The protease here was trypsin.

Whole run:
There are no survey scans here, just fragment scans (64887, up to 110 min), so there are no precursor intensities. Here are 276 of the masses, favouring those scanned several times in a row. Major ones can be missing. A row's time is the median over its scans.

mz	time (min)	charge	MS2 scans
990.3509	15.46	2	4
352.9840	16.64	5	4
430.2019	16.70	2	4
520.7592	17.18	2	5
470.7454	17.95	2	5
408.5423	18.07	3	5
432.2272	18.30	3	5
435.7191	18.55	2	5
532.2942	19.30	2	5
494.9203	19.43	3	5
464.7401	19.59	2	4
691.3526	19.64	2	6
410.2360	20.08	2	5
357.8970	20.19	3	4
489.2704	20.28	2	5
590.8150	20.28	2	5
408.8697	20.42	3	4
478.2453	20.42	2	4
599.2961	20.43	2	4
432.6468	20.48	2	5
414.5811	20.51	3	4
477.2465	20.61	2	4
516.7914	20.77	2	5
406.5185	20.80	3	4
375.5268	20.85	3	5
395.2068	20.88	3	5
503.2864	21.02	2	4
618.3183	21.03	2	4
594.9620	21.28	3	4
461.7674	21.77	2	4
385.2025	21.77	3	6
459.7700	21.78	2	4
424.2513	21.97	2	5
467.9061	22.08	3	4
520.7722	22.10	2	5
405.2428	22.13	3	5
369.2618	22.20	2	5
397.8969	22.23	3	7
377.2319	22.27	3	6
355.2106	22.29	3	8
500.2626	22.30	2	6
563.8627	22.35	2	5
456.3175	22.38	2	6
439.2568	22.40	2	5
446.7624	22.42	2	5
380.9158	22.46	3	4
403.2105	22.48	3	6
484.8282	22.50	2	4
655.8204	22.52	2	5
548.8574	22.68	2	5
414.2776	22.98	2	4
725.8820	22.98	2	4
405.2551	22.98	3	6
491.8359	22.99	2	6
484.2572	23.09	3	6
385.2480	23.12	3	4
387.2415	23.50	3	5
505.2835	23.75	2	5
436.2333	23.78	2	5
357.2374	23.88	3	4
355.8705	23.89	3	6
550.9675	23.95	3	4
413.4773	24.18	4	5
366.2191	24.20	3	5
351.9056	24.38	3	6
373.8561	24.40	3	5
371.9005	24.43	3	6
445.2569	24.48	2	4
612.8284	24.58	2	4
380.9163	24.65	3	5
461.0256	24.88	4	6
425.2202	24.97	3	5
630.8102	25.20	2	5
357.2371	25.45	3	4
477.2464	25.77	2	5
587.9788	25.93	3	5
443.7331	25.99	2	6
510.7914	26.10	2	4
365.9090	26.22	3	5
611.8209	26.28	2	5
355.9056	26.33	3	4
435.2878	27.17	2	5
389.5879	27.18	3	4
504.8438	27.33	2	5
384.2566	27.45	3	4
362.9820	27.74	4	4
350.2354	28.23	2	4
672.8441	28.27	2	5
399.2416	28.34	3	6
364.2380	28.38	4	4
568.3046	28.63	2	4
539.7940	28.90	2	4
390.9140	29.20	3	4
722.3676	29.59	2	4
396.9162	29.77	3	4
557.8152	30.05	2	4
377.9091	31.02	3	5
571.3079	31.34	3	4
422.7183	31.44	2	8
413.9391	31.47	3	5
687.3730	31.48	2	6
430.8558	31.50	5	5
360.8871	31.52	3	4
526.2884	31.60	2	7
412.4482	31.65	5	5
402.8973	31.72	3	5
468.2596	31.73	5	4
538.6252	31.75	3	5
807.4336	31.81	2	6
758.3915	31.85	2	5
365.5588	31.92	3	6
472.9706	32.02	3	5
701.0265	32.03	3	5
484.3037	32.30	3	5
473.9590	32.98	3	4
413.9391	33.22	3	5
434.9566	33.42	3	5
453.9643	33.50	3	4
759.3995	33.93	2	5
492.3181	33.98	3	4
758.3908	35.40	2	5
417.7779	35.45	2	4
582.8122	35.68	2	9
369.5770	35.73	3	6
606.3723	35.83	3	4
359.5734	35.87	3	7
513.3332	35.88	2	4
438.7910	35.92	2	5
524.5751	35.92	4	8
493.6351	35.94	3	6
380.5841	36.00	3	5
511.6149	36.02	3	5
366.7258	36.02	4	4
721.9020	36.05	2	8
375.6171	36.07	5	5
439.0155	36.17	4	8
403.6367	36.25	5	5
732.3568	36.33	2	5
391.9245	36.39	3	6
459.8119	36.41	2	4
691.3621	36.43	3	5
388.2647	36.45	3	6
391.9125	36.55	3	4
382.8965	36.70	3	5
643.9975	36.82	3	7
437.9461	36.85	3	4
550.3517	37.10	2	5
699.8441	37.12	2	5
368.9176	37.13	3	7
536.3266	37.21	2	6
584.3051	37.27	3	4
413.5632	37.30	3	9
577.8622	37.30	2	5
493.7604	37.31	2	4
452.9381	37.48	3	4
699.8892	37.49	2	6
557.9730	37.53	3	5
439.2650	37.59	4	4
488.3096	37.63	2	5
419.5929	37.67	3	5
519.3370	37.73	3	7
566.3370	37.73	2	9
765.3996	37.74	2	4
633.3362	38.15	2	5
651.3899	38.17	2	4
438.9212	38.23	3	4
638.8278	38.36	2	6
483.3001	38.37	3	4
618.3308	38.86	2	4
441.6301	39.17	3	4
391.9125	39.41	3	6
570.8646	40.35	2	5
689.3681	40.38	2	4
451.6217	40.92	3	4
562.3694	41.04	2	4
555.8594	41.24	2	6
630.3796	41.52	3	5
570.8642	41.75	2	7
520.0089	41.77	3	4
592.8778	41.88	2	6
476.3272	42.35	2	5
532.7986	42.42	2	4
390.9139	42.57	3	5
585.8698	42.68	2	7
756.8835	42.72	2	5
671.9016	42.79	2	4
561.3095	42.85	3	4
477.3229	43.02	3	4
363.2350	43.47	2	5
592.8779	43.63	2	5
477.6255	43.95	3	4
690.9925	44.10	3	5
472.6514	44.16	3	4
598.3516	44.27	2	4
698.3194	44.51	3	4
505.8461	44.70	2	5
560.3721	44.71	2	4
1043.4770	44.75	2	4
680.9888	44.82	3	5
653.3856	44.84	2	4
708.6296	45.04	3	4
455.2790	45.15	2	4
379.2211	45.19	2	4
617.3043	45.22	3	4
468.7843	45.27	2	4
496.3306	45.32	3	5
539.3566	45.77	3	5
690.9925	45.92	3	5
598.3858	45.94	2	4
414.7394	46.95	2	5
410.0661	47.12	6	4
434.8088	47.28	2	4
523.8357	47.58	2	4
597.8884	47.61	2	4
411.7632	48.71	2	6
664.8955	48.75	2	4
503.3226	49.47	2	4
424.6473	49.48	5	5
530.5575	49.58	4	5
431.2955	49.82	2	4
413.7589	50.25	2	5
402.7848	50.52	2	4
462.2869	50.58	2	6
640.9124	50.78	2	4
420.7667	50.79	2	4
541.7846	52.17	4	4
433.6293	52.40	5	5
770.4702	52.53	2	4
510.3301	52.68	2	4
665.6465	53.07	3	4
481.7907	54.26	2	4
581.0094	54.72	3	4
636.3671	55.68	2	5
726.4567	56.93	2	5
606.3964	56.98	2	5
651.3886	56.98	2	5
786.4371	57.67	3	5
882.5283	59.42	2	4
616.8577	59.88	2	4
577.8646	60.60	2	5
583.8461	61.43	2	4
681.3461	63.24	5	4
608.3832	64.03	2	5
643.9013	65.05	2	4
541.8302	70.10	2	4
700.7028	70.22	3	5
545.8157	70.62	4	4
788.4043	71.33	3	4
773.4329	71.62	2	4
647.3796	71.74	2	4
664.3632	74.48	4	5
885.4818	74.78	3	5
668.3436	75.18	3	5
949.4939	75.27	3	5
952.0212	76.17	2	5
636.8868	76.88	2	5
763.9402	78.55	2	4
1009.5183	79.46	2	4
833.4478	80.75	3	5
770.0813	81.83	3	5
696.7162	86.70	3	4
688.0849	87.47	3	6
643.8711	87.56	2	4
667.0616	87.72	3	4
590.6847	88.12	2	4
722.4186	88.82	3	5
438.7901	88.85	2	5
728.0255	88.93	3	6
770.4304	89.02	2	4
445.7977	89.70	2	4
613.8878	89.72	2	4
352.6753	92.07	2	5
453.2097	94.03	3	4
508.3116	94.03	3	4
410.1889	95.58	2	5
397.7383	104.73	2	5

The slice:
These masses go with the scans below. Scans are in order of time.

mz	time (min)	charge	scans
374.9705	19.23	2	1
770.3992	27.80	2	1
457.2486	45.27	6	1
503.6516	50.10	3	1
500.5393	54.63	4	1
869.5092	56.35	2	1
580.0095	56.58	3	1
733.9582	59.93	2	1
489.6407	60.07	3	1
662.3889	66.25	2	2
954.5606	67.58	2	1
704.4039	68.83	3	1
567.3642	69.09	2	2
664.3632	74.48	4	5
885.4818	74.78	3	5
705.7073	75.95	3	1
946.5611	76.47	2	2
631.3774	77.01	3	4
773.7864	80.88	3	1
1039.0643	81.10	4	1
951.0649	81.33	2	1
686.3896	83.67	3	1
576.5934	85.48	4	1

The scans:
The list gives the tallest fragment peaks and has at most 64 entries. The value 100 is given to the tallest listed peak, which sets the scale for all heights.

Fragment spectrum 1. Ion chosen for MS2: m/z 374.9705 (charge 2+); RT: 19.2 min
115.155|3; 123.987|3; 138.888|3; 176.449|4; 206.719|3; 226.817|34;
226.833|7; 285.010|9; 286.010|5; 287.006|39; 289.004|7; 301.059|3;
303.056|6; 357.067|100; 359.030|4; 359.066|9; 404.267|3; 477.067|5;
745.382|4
Annotated peaks: none made
Plausible peptides: not identified

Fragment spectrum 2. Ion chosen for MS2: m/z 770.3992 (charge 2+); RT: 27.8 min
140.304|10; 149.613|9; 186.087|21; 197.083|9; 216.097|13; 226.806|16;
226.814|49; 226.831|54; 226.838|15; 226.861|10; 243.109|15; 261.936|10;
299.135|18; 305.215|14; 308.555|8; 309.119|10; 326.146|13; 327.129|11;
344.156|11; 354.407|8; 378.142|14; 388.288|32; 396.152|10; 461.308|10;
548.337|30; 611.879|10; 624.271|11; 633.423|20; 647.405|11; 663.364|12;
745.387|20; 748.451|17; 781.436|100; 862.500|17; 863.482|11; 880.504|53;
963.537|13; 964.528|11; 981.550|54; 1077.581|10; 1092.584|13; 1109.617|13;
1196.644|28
Annotated peaks: 186.087 -> b2 | 216.097 -> y2-H2O | 243.109 -> b3 | 305.215 -> intact tag | 326.146 -> b4-H2O | 327.129 -> b4-NH3 | 344.156 -> b4 | 548.337 -> int K(tmtpro)D | 633.423 -> int TVK(tmtpro) | 647.405 -> int VK(tmtpro)D | 748.451 -> int TVK(tmtpro)D | 781.436 -> y4 | 862.500 -> y5-H2O | 863.482 -> y5-NH3 | 880.504 -> y5 | 963.537 -> y6-H2O | 964.528 -> y6-NH3 | 981.550 -> y6 | 1092.584 -> y7-NH3 | 1109.617 -> y7 | 1196.644 -> y8
Plausible peptides:
* ANGTSQTVK(tmtpro)DNT (secure)

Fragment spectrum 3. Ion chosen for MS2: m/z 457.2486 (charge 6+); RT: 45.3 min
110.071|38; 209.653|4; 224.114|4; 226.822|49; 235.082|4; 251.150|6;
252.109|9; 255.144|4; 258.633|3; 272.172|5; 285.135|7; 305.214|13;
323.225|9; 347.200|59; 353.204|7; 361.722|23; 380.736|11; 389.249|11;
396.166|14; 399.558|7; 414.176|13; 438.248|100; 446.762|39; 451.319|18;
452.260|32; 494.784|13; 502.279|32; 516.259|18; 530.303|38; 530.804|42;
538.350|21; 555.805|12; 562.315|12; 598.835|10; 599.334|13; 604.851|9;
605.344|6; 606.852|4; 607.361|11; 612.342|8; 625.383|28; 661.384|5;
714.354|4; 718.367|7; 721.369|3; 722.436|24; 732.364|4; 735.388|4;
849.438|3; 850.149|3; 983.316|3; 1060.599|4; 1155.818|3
Annotated peaks: 110.071 -> Imm-H | 305.214 -> intact tag | 361.722 -> y4 2+ | 380.736 -> b4 2+ | 396.166 -> int EFH-H2O | 414.176 -> int EFH | 438.248 -> b5 2+ | 451.319 -> y1 | 502.279 -> b6 2+ | 538.350 -> y2 | 555.805 -> y7 2+ | 612.342 -> y8 2+ | 625.383 -> y3 | 722.436 -> y4
Plausible peptides:
* (tmtpro)-IREGDQVEFHLHNHPSSK(tmtpro) (secure)

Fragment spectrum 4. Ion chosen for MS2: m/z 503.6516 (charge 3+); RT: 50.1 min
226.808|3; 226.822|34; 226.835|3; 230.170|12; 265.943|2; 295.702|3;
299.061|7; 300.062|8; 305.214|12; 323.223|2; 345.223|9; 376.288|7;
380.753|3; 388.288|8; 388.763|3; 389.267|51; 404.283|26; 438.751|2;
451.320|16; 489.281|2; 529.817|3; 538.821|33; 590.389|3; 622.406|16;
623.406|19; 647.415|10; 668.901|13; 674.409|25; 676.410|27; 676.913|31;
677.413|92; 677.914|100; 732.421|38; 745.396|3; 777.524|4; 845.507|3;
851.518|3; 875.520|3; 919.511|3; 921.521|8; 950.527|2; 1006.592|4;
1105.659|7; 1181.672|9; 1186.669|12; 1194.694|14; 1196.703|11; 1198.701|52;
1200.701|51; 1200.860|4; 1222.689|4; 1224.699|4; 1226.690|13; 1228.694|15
Annotated peaks: 295.702 -> y2-NH3 2+ | 305.214 -> intact tag | 376.288 -> a1 | 380.753 -> y4-NH3 2+ | 389.267 -> y4 2+ | 404.283 -> b1 | 451.320 -> y1 | 529.817 -> b7 2+ | 590.389 -> y2-NH3 | 647.415 -> y3-NH3 | 732.421 -> b4 | 777.524 -> y4 | 845.507 -> b5 | 875.520 -> y5-NH3 | 1006.592 -> y6 | 1105.659 -> y7
Plausible peptides:
* (tmtpro)-VVNDLGRK(tmtpro) (secure)

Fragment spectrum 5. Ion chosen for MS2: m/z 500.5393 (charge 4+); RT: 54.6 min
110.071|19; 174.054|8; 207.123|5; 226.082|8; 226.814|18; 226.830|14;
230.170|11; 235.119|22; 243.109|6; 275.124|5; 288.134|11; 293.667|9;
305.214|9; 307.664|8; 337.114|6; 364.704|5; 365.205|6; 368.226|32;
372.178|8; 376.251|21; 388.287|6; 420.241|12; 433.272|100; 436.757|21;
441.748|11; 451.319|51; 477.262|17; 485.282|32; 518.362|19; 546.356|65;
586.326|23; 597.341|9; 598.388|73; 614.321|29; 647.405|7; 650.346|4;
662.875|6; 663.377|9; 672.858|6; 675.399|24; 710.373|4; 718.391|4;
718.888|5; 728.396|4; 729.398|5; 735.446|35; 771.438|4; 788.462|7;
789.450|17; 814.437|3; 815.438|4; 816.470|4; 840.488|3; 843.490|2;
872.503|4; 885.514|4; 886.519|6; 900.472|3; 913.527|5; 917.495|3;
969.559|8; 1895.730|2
Annotated peaks: 110.071 -> Imm-H | 207.123 -> int PH-CO | 235.119 -> int PH | 243.109 -> int NQ | 275.124 -> int HH | 305.214 -> intact tag | 368.226 -> y3 2+ | 372.178 -> int PHH | 376.251 -> b1 | 433.272 -> b2 | 436.757 -> y4 2+ | 451.319 -> y1 | 485.282 -> y5 2+ | 518.362 -> a3 | 546.356 -> b3 | 597.341 -> y7-NH3 2+ | 598.388 -> y2 | 647.405 -> a4 | 662.875 -> y8 2+ | 663.377 -> y8 2+ iso1 | 675.399 -> b4 | 718.391 -> y9-H2O 2+ | 718.888 -> y9-NH3 2+ | 735.446 -> y3 | 771.438 -> b5-H2O | 872.503 -> y4 | 900.472 -> b6-NH3 | 917.495 -> b6 | 969.559 -> y5
Plausible peptides:
* (tmtpro)-AGLENQLPHHFK(tmtpro) (secure)

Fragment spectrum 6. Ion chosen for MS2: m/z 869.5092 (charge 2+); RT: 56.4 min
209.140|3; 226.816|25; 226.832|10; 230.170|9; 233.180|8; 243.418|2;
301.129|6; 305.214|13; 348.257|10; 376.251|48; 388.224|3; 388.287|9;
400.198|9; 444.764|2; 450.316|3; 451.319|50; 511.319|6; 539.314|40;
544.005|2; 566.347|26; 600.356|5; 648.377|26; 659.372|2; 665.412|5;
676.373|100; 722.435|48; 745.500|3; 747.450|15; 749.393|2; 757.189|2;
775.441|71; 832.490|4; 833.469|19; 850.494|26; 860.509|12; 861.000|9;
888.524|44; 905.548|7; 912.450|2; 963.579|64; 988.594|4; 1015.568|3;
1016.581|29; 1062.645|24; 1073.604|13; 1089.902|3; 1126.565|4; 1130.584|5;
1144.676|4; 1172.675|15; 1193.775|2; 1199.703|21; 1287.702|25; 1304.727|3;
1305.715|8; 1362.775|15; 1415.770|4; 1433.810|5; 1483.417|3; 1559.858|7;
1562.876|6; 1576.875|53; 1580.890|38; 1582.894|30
Annotated peaks: 301.129 -> int YH | 305.214 -> intact tag | 348.257 -> a1 | 376.251 -> b1 | 400.198 -> int YHV | 444.764 -> b5 2+ | 451.319 -> y1 | 511.319 -> a2 | 539.314 -> b2 | 566.347 -> y2 | 600.356 -> y8 2+ | 648.377 -> a3 | 665.412 -> y3 | 676.373 -> b3 | 722.435 -> y4 | 747.450 -> a4 | 775.441 -> b4 | 832.490 -> y5-H2O | 833.469 -> y5-NH3 | 850.494 -> y5 | 860.509 -> precursor-H2O 2+ | 861.000 -> precursor-NH3 2+ | 888.524 -> b5 | 963.579 -> y6 | 988.594 -> a6 | 1016.581 -> b6 | 1062.645 -> y7 | 1073.604 -> b7 | 1144.676 -> a8 | 1172.675 -> b8 | 1199.703 -> y8 | 1287.702 -> b9 | 1362.775 -> y9
Plausible peptides:
* (tmtpro)-AYHVLQGVDK(tmtpro) (secure)

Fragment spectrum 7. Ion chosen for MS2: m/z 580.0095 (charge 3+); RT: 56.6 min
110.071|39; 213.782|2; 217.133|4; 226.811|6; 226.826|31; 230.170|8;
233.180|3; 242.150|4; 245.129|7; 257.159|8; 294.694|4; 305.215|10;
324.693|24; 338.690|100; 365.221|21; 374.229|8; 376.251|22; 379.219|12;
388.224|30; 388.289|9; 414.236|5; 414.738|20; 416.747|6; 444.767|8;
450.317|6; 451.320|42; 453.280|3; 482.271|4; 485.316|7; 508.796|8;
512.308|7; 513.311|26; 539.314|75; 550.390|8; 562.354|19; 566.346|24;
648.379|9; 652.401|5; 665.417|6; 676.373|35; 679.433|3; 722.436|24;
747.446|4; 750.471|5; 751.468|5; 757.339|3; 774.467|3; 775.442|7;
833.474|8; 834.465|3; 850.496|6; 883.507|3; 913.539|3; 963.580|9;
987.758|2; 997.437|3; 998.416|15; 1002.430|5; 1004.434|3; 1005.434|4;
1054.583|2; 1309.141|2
Same neutral mass as scan 6, at another charge and at about the same time. Recurring here: scan 6's b4, b5 2+, y1, y2, y3, y4, y5 and y6.
Annotated peaks: 110.071 -> Imm-H | 242.150 -> int LQ | 305.215 -> intact tag | 338.690 -> b3 2+ | 376.251 -> b1 | 379.219 -> b4-H2O 2+ | 388.224 -> b4 2+ | 416.747 -> y5-H2O 2+ | 444.767 -> b5 2+ | 451.320 -> y1 | 508.796 -> b6 2+ | 539.314 -> b2 | 566.346 -> y2 | 648.379 -> a3 | 665.417 -> y3 | 676.373 -> b3 | 722.436 -> y4 | 747.446 -> a4 | 775.442 -> b4 | 833.474 -> y5-NH3 | 850.496 -> y5 | 963.580 -> y6
Plausible peptides:
* (tmtpro)-AYHVLQGVDK(tmtpro) (secure)

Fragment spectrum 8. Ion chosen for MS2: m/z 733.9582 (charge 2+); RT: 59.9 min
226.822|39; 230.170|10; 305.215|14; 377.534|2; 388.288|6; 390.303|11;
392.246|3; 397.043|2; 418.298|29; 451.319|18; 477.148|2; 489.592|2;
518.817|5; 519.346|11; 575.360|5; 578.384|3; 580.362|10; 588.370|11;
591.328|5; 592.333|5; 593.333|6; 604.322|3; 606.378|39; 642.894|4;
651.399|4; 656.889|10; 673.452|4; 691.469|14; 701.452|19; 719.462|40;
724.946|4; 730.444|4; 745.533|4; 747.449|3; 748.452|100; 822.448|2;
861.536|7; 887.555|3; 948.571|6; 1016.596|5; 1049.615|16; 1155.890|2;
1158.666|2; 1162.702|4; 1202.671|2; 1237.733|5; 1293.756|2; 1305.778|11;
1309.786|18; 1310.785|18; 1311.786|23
Annotated peaks: 305.215 -> intact tag | 390.303 -> a1 | 418.298 -> b1 | 451.319 -> y1 | 519.346 -> b2 | 578.384 -> a3 | 580.362 -> y2 | 588.370 -> b3-H2O | 606.378 -> b3 | 651.399 -> y3 | 691.469 -> a4 | 701.452 -> b4-H2O | 719.462 -> b4 | 724.946 -> precursor-H2O 2+ | 730.444 -> y4-H2O | 748.452 -> y4 | 861.536 -> y5 | 887.555 -> b6 | 948.571 -> y6 | 1016.596 -> b7 | 1049.615 -> y7
Plausible peptides:
* (tmtpro)-ITSIPAEK(tmtpro) (secure)

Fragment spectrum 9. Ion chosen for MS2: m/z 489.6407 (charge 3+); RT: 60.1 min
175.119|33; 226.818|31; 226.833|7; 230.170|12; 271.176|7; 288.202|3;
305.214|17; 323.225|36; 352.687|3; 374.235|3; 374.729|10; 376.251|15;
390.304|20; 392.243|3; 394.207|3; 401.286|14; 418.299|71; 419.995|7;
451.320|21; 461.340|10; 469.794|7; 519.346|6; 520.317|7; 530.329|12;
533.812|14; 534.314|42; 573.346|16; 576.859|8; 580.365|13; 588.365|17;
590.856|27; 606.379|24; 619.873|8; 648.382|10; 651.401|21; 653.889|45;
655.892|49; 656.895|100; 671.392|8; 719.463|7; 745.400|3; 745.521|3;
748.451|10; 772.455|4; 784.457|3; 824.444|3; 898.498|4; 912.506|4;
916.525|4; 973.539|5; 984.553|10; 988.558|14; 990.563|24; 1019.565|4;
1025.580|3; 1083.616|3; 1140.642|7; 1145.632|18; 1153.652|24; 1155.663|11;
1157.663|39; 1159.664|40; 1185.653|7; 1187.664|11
Same neutral mass as scan 8, at another charge and at about the same time. The peaks in common include scan 8's b1, b2, b3, b4, y1, y2, y3 and y4.
Annotated peaks: 305.214 -> intact tag | 374.729 -> y4 2+ | 390.304 -> a1 | 418.299 -> b1 | 451.320 -> y1 | 519.346 -> b2 | 580.365 -> y2 | 588.365 -> b3-H2O | 606.379 -> b3 | 651.401 -> y3 | 719.463 -> b4 | 748.451 -> y4
Plausible peptides:
* (tmtpro)-ITSIPAEK(tmtpro) (secure)

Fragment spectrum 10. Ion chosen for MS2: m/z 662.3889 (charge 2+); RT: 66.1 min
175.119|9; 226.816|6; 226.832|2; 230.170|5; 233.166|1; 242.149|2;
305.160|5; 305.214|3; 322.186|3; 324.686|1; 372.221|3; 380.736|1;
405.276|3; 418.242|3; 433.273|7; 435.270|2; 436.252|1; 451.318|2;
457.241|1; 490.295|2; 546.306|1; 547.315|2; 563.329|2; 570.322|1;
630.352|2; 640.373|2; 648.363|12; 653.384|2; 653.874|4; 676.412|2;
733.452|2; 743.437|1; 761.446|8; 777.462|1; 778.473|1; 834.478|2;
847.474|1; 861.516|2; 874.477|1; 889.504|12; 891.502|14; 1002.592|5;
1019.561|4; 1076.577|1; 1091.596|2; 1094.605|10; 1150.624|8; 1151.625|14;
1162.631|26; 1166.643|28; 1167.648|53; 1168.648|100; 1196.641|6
Annotated peaks: 175.119 -> y1 | 305.160 -> y2-NH3 | 305.214 -> intact tag | 322.186 -> y2 | 405.276 -> a1 | 418.242 -> y3-NH3 | 433.273 -> b1 | 435.270 -> y3 | 490.295 -> b2 | 546.306 -> y4-NH3 | 547.315 -> b3 | 563.329 -> y4 | 630.352 -> b4-H2O | 648.363 -> b4 | 653.384 -> precursor-H2O 2+ | 653.874 -> precursor-NH3 2+ | 676.412 -> y5 | 733.452 -> a5 | 743.437 -> b5-H2O | 761.446 -> b5 | 777.462 -> y6 | 834.478 -> y7 | 874.477 -> y8-NH3 | 889.504 -> b6 | 891.502 -> y8 | 1002.592 -> b7
Plausible peptides:
* (tmtpro)-QGGTLQLFR (secure)

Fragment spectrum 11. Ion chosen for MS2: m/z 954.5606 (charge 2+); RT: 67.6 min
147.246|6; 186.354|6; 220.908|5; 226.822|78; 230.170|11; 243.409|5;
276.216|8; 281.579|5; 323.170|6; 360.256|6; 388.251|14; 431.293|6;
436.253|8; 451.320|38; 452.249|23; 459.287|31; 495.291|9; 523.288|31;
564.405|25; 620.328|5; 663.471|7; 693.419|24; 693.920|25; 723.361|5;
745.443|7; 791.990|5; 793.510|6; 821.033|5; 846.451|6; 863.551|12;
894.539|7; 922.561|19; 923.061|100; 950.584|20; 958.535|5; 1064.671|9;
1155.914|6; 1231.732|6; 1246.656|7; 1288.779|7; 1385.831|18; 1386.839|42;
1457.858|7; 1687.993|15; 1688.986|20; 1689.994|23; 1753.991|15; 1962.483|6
Annotated peaks: 323.170 -> int PPQ | 436.253 -> int PPQI | 451.320 -> y1 | 452.249 -> b1 | 459.287 -> b2-CH4SO | 495.291 -> a2 | 523.288 -> b2 | 564.405 -> y2 | 663.471 -> y3 | 693.419 -> y10 2+ | 693.920 -> y10 2+ iso1 | 863.551 -> y5 | 894.539 -> b6-CH4SO | 922.561 -> precursor-CH4SO 2+ | 950.584 -> y6 | 958.535 -> b6 | 1288.779 -> y9 | 1385.831 -> y10
Plausible peptides:
* (tmtpro)-M(ox)APPQISAEVLK(tmtpro) (secure)

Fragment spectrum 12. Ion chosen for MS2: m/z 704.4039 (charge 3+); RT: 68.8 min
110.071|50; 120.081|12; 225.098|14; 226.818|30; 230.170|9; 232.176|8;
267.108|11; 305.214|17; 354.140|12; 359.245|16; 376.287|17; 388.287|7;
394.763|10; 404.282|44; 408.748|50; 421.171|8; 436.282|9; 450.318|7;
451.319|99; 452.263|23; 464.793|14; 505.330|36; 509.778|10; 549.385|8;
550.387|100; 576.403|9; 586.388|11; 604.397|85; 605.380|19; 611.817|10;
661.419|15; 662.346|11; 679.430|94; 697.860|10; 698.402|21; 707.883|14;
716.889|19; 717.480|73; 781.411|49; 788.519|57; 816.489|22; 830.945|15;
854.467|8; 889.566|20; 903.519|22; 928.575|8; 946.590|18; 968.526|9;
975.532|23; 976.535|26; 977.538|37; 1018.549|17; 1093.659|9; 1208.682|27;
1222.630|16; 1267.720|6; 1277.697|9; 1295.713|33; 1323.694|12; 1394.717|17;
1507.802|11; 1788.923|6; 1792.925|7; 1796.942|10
Annotated peaks: 110.071 -> Imm-H | 120.081 -> Imm-F | 225.098 -> int SH | 267.108 -> int HE | 305.214 -> intact tag | 354.140 -> int SHE | 376.287 -> a1 | 404.282 -> b1 | 408.748 -> y4 2+ | 421.171 -> int TGFD | 451.319 -> y1 | 452.263 -> y5 2+ | 505.330 -> b2 | 509.778 -> y6 2+ | 550.387 -> y2 | 576.403 -> a3 | 586.388 -> b3-H2O | 604.397 -> b3 | 611.817 -> y8 2+ | 661.419 -> y3-H2O | 662.346 -> y9 2+ | 679.430 -> y3 | 697.860 -> y10 2+ | 698.402 -> precursor-H2O 3+ | 707.883 -> b11-H2O 2+ | 716.889 -> b11 2+ | 717.480 -> b4 | 781.411 -> b12 2+ | 788.519 -> b5 | 816.489 -> y4 | 830.945 -> b13 2+ | 854.467 -> y13 2+ | 889.566 -> b6 | 903.519 -> y5 | 928.575 -> b7-H2O | 946.590 -> b7 | 1018.549 -> y6 | 1093.659 -> b8 | 1208.682 -> b9 | 1222.630 -> y8 | 1267.720 -> a10 | 1277.697 -> b10-H2O | 1295.713 -> b10 | 1323.694 -> y9 | 1394.717 -> y10 | 1507.802 -> y11
Plausible peptides:
* (tmtpro)-VTVIATGFDSHEVK(tmtpro) (secure)

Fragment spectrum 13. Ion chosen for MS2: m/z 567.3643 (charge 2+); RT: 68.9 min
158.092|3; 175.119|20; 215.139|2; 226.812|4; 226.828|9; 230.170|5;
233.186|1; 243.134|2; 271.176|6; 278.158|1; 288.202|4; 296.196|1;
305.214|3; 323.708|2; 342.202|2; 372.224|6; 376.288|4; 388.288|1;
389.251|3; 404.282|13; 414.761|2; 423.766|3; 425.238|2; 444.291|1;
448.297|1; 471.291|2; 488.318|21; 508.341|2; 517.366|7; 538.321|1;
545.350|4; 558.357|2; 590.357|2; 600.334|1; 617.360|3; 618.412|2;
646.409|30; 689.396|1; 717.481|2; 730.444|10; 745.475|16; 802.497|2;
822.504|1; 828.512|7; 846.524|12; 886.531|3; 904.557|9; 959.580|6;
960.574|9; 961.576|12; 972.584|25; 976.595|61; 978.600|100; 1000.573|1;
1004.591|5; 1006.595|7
Annotated peaks: 158.092 -> y1-NH3 | 175.119 -> y1 | 271.176 -> y2-NH3 | 288.202 -> y2 | 305.214 -> intact tag | 342.202 -> int LEV | 372.224 -> y3-NH3 | 376.288 -> a1 | 389.251 -> y3 | 404.282 -> b1 | 471.291 -> y4-NH3 | 488.318 -> y4 | 517.366 -> b2 | 558.357 -> precursor-H2O 2+ | 600.334 -> y5-NH3 | 617.360 -> y5 | 618.412 -> a3 | 646.409 -> b3 | 717.481 -> a4 | 730.444 -> y6 | 745.475 -> b4 | 828.512 -> b5-H2O | 846.524 -> b5
Plausible peptides:
* (tmtpro)-VLEVTLR (secure)

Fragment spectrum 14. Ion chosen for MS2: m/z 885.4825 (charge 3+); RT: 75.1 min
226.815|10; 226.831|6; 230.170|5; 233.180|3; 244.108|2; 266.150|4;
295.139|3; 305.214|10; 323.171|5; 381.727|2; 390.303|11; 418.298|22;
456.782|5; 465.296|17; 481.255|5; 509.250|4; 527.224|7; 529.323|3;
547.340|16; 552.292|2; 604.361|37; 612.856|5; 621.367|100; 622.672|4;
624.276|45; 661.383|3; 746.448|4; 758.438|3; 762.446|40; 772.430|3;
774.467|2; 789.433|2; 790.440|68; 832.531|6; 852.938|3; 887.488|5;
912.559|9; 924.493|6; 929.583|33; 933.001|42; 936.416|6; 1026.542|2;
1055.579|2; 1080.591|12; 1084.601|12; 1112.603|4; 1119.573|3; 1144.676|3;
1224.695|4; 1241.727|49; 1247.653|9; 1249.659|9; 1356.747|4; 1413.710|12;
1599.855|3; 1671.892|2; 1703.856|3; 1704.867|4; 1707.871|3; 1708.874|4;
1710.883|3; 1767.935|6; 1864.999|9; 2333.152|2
Annotated peaks: 244.108 -> int GW | 266.150 -> int PPA | 305.214 -> intact tag | 323.171 -> int QPP | 390.303 -> a1 | 418.298 -> b1 | 456.782 -> y5-NH3 2+ | 465.296 -> y5 2+ | 509.250 -> int PPAGW | 527.224 -> int PAGWD | 529.323 -> y6 2+ | 547.340 -> b2 | 604.361 -> b3 | 612.856 -> y8-NH3 2+ | 621.367 -> y8 2+ | 624.276 -> int PPAGWD | 762.446 -> a4 | 772.430 -> b4-H2O | 790.440 -> b4 | 832.531 -> y4 | 887.488 -> b5 | 912.559 -> y5-NH3 | 924.493 -> y14-NH3 2+ | 929.583 -> y5 | 933.001 -> y14 2+ | 1055.579 -> b7 | 1084.601 -> a8 | 1112.603 -> b8 | 1144.676 -> y7 | 1224.695 -> y8-NH3 | 1241.727 -> y8 | 1356.747 -> y9 | 1413.710 -> b10 | 1599.855 -> y11 | 1767.935 -> y13 | 1864.999 -> y14
Plausible peptides:
* (tmtpro)-IEGWPPAGWDPSQPPQK(tmtpro)R (secure)

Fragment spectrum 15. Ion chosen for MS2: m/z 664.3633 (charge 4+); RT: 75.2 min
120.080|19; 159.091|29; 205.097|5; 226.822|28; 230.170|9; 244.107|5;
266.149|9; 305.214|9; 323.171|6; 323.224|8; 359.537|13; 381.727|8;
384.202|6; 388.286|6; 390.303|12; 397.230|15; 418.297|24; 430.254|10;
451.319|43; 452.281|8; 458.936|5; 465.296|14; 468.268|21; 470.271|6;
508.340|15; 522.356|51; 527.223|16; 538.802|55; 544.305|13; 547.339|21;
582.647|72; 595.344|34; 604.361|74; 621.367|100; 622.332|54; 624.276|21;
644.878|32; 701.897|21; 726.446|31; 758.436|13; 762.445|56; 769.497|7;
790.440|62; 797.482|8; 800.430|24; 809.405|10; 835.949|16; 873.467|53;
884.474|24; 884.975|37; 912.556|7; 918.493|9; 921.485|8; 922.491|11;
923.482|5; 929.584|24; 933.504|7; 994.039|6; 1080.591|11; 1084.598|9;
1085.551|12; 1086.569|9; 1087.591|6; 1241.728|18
Same neutral mass as scan 14, at another charge and at about the same time. Shared peaks include that scan's b1, b2, b3, b4, y5, y5 2+, y8 and y8 2+.
Annotated peaks: 159.091 -> Imm-W | 266.149 -> int PPA | 305.214 -> intact tag | 323.171 -> int QPP | 390.303 -> a1 | 418.297 -> b1 | 465.296 -> y5 2+ | 527.223 -> int PAGWD | 547.339 -> b2 | 604.361 -> b3 | 621.367 -> y8 2+ | 622.332 -> y14 3+ | 624.276 -> int PPAGWD | 762.445 -> a4 | 790.440 -> b4 | 800.430 -> y11 2+ | 835.949 -> y12 2+ | 884.474 -> y13 2+ | 884.975 -> y13 2+ iso1 | 912.556 -> y5-NH3 | 929.584 -> y5 | 1241.728 -> y8
Plausible peptides:
* (tmtpro)-IEGWPPAGWDPSQPPQK(tmtpro)R (secure)

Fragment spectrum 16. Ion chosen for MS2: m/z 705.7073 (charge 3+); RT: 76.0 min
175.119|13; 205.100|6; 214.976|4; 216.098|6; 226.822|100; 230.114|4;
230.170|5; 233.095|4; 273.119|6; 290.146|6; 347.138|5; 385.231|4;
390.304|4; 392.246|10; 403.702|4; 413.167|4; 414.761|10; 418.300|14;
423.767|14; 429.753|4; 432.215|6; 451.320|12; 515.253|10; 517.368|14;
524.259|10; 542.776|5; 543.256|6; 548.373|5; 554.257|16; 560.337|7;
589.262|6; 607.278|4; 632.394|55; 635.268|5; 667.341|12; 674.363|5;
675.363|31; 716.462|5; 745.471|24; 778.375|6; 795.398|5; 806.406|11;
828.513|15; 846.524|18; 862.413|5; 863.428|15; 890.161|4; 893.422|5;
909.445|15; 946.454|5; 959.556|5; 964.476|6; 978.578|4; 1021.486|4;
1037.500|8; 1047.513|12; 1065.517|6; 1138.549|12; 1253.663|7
Annotated peaks: 175.119 -> y1 | 273.119 -> y2-NH3 | 290.146 -> y2 | 390.304 -> a1 | 418.300 -> b1 | 517.368 -> b2 | 554.257 -> y4 | 632.394 -> b3 | 667.341 -> y5 | 745.471 -> b4 | 778.375 -> y6-NH3 | 795.398 -> y6 | 828.513 -> b5-H2O | 846.524 -> b5 | 909.445 -> y7 | 959.556 -> b6-H2O | 1037.500 -> y8 | 1138.549 -> y9
Plausible peptides:
* (tmtpro)-LVDITMTQNQITYDR (secure)

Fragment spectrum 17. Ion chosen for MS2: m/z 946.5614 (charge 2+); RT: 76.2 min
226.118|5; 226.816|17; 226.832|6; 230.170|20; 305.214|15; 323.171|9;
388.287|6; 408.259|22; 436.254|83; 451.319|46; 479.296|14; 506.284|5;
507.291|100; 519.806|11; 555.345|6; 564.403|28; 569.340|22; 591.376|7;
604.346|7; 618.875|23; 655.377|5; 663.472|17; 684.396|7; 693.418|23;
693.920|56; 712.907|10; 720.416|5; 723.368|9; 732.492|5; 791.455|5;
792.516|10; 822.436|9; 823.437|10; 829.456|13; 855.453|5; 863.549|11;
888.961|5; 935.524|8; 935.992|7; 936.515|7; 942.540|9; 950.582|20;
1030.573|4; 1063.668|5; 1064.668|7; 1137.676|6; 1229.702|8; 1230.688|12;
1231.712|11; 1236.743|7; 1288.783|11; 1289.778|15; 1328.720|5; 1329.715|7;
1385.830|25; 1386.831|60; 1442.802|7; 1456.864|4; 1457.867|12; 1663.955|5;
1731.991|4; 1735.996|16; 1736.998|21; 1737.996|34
Compared with scan 11, this peptide measures about 16.00 Da lighter. Shared peaks include scan 11's y1, y2, y3, y5, y6, y9, y10 and y10 2+. Shifted by that mass: that scan's b1 to 436.254, b2 to 507.291, b6 to 942.540.
Annotated peaks: 226.118 -> int PQ | 305.214 -> intact tag | 323.171 -> int PPQ | 408.259 -> a1 | 436.254 -> b1 | 451.319 -> y1 | 479.296 -> a2 | 507.291 -> b2 | 564.403 -> y2 | 604.346 -> b3 | 663.472 -> y3 | 693.418 -> y10 2+ | 792.516 -> y4 | 829.456 -> b5 | 863.549 -> y5 | 942.540 -> b6 | 950.582 -> y6 | 1063.668 -> y7 | 1288.783 -> y9 | 1289.778 -> y9 iso1 | 1328.720 -> b10 | 1329.715 -> b10 iso1 | 1385.830 -> y10 | 1456.864 -> y11
Plausible peptides:
* (tmtpro)-MAPPQISAEVLK(tmtpro) (secure)

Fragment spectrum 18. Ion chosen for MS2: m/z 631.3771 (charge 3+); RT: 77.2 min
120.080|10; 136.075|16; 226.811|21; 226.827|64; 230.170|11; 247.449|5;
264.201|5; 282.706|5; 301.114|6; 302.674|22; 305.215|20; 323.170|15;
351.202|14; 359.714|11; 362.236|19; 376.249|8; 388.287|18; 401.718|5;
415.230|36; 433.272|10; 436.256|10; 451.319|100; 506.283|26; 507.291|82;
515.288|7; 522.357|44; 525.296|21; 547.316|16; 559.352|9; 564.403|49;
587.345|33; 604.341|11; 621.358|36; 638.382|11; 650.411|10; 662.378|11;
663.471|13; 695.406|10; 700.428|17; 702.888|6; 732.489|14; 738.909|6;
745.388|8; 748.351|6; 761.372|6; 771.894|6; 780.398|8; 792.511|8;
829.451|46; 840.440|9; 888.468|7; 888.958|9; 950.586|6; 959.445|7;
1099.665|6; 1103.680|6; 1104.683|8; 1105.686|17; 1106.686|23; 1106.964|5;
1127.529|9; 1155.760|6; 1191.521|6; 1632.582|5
Same neutral mass as scan 17, at another charge. Recurring here: that scan's b2, b3, b5, y1, y2, y3, y4 and y6.
Annotated peaks: 282.706 -> y2 2+ | 305.215 -> intact tag | 323.170 -> int PPQ | 436.256 -> b1 | 451.319 -> y1 | 507.291 -> b2 | 564.403 -> y2 | 604.341 -> b3 | 663.471 -> y3 | 792.511 -> y4 | 829.451 -> b5 | 950.586 -> y6
Plausible peptides:
* (tmtpro)-MAPPQISAEVLK(tmtpro) (secure)

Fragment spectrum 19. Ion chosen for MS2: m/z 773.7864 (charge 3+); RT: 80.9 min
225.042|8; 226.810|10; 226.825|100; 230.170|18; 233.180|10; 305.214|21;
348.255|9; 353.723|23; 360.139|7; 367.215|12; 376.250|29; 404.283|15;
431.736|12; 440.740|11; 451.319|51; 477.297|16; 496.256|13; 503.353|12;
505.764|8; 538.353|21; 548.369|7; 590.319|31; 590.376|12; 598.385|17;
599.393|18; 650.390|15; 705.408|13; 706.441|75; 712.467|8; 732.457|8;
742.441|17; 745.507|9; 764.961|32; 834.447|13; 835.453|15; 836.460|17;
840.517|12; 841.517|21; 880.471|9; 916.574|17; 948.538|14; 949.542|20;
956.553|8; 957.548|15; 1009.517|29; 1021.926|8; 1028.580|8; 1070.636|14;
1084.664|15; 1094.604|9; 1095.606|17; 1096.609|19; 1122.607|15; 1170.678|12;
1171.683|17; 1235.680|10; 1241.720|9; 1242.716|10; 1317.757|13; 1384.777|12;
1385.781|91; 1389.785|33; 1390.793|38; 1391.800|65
Annotated peaks: 305.214 -> intact tag | 353.723 -> y4 2+ | 360.139 -> int TEE | 404.283 -> b1 | 451.319 -> y1 | 503.353 -> b2 | 538.353 -> y2 | 590.376 -> y9-H2O 2+ | 650.390 -> b3 | 706.441 -> y4 | 880.471 -> b5 | 916.574 -> y6 | 949.542 -> y15-H2O 2+ | 1009.517 -> b6 | 1084.664 -> y8 | 1094.604 -> a7 | 1122.607 -> b7 | 1171.683 -> b8-CH4SO | 1235.680 -> b8 | 1385.781 -> b10-H2O
Plausible peptides:
* (tmtpro)-VVM(ox)TEELLPAPIPASK(tmtpro) (secure)

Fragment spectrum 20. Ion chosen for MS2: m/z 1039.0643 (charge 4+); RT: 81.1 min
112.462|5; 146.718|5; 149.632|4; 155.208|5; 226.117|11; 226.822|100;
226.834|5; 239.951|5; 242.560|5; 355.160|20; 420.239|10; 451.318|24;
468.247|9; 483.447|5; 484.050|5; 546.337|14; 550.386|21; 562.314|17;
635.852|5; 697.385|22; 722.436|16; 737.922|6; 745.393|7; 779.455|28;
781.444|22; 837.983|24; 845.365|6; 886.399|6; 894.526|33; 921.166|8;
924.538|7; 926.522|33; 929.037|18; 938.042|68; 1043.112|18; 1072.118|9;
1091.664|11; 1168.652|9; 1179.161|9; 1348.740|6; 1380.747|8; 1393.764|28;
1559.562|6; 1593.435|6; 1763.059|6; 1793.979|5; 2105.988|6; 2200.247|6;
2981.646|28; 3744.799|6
Annotated peaks: 226.117 -> int PQ | 355.160 -> int PQE | 420.239 -> b1 | 451.318 -> y1 | 468.247 -> int PQEI | 546.337 -> b5 2+ | 550.386 -> y2 | 562.314 -> b3 | 697.385 -> y10 2+ | 722.436 -> y4 | 737.922 -> b10 2+ | 779.455 -> y5 | 781.444 -> b11 2+ | 837.983 -> b12 2+ | 894.526 -> b13 2+ | 926.522 -> y6 | 929.037 -> b14-H2O 2+ | 938.042 -> b14 2+ | 1043.112 -> b16 2+ | 1091.664 -> b5 | 1168.652 -> y8 | 1179.161 -> b19 2+ | 1380.747 -> b23 2+ | 1393.764 -> y10
Plausible peptides:
* (tmtpro)-DAAPK(tmtpro)PATGGSLLSPLGSQGM(ox)QAPQEIFGGDVK(tmtpro) (secure)

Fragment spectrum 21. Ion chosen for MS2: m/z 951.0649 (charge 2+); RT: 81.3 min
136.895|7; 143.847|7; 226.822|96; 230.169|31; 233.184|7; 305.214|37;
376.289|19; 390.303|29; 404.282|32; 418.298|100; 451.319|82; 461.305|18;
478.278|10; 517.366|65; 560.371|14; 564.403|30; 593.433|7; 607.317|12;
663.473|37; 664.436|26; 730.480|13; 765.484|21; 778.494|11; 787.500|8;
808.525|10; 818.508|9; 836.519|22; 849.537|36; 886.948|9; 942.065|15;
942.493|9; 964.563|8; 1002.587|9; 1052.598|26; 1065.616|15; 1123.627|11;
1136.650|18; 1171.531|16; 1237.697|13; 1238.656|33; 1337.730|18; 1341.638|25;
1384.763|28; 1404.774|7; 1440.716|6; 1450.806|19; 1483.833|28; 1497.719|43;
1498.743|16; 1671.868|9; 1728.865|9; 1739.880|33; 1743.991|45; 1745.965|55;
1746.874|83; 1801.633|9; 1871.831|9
Annotated peaks: 305.214 -> intact tag | 390.303 -> a1 | 418.298 -> b1 | 451.319 -> y1 | 517.366 -> b2 | 564.403 -> y2 | 663.473 -> y3 | 664.436 -> b3 | 765.484 -> b4 | 778.494 -> y4 | 808.525 -> a5 | 818.508 -> b5-H2O | 836.519 -> b5 | 849.537 -> y5 | 942.065 -> precursor-H2O 2+ | 964.563 -> y6 | 1052.598 -> b7 | 1065.616 -> y7 | 1123.627 -> b8 | 1136.650 -> y8 | 1237.697 -> y9 | 1238.656 -> b9 | 1337.730 -> b10 | 1384.763 -> y10 | 1450.806 -> b11 | 1483.833 -> y11
Plausible peptides:
* (tmtpro)-IVFTATDADVIK(tmtpro) (secure)

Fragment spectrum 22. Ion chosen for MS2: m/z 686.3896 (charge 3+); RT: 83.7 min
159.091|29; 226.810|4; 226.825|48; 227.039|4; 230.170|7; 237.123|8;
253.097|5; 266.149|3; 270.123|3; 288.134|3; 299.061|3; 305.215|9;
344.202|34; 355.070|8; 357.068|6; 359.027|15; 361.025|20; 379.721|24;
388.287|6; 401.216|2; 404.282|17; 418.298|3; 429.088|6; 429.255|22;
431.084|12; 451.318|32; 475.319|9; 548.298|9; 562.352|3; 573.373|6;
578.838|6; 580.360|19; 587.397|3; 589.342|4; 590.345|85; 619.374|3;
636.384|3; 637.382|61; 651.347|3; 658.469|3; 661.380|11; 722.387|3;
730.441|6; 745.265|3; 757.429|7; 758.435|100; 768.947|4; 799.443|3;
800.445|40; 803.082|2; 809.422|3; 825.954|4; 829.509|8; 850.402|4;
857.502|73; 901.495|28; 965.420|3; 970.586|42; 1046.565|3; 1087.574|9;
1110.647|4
Annotated peaks: 159.091 -> Imm-W | 270.123 -> int WT-H2O | 288.134 -> int WT | 305.215 -> intact tag | 401.216 -> int LWT | 404.282 -> b1 | 451.318 -> y1 | 475.319 -> b2 | 562.352 -> a3 | 580.360 -> y2 | 590.345 -> b3 | 619.374 -> y3-H2O | 637.382 -> y3 | 730.441 -> a5 | 758.435 -> b5 | 800.445 -> y4 | 829.509 -> a6 | 857.502 -> b6 | 901.495 -> y5 | 970.586 -> b7 | 1087.574 -> y6
Plausible peptides:
* (tmtpro)-VADPAVLWTYGEK(tmtpro) (secure)

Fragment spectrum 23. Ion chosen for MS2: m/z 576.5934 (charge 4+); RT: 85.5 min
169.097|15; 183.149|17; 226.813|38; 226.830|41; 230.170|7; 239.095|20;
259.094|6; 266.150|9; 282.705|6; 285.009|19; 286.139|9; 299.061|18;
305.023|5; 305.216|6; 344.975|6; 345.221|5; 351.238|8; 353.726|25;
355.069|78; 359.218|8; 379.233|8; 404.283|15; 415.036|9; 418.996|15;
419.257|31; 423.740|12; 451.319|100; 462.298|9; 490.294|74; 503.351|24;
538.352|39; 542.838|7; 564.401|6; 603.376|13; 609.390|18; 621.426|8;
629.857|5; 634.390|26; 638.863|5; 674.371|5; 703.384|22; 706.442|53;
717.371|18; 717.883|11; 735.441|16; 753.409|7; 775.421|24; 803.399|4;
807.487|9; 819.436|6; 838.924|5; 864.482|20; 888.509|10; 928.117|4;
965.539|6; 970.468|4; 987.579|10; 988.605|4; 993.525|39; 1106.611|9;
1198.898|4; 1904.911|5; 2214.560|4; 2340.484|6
Against scan 19, this peptide measures about 15.99 Da lighter. Shared peaks include that scan's b1, b2, y1, y2, y4 and y4 2+. Moved by the same mass: scan 19's b3 to 634.390, b5 to 864.482, b6 to 993.525, b7 to 1106.611.
Annotated peaks: 266.150 -> int PAP | 305.216 -> intact tag | 353.726 -> y4 2+ | 379.233 -> int LPAP | 404.283 -> b1 | 451.319 -> y1 | 503.351 -> b2 | 538.352 -> y2 | 542.838 -> y8 2+ | 609.390 -> y3 | 634.390 -> b3 | 706.442 -> y4 | 735.441 -> b4 | 864.482 -> b5 | 993.525 -> b6 | 1106.611 -> b7
Plausible peptides:
* (tmtpro)-VVMTEELLPAPIPASK(tmtpro) (secure)

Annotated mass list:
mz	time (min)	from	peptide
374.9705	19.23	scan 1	unknown
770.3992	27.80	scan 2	ANGTSQTVK(tmtpro)DNT
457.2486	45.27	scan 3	(tmtpro)-IREGDQVEFHLHNHPSSK(tmtpro)
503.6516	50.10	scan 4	(tmtpro)-VVNDLGRK(tmtpro)
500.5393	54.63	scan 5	(tmtpro)-AGLENQLPHHFK(tmtpro)
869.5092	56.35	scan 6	(tmtpro)-AYHVLQGVDK(tmtpro)
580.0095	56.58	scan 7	(tmtpro)-AYHVLQGVDK(tmtpro)
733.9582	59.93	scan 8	(tmtpro)-ITSIPAEK(tmtpro)
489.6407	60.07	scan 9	(tmtpro)-ITSIPAEK(tmtpro)
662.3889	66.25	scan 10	(tmtpro)-QGGTLQLFR
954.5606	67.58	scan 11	(tmtpro)-M(ox)APPQISAEVLK(tmtpro)
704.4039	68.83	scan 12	(tmtpro)-VTVIATGFDSHEVK(tmtpro)
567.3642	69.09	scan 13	(tmtpro)-VLEVTLR
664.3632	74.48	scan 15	(tmtpro)-IEGWPPAGWDPSQPPQK(tmtpro)R
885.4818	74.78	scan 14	(tmtpro)-IEGWPPAGWDPSQPPQK(tmtpro)R
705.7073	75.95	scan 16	(tmtpro)-LVDITMTQNQITYDR
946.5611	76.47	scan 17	(tmtpro)-MAPPQISAEVLK(tmtpro)
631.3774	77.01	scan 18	(tmtpro)-MAPPQISAEVLK(tmtpro)
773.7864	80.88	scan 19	(tmtpro)-VVM(ox)TEELLPAPIPASK(tmtpro)
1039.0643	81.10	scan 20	(tmtpro)-DAAPK(tmtpro)PATGGSLLSPLGSQGM(ox)QAPQEIFGGDVK(tmtpro)
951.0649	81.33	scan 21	(tmtpro)-IVFTATDADVIK(tmtpro)
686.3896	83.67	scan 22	(tmtpro)-VADPAVLWTYGEK(tmtpro)
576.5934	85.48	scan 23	(tmtpro)-VVMTEELLPAPIPASK(tmtpro)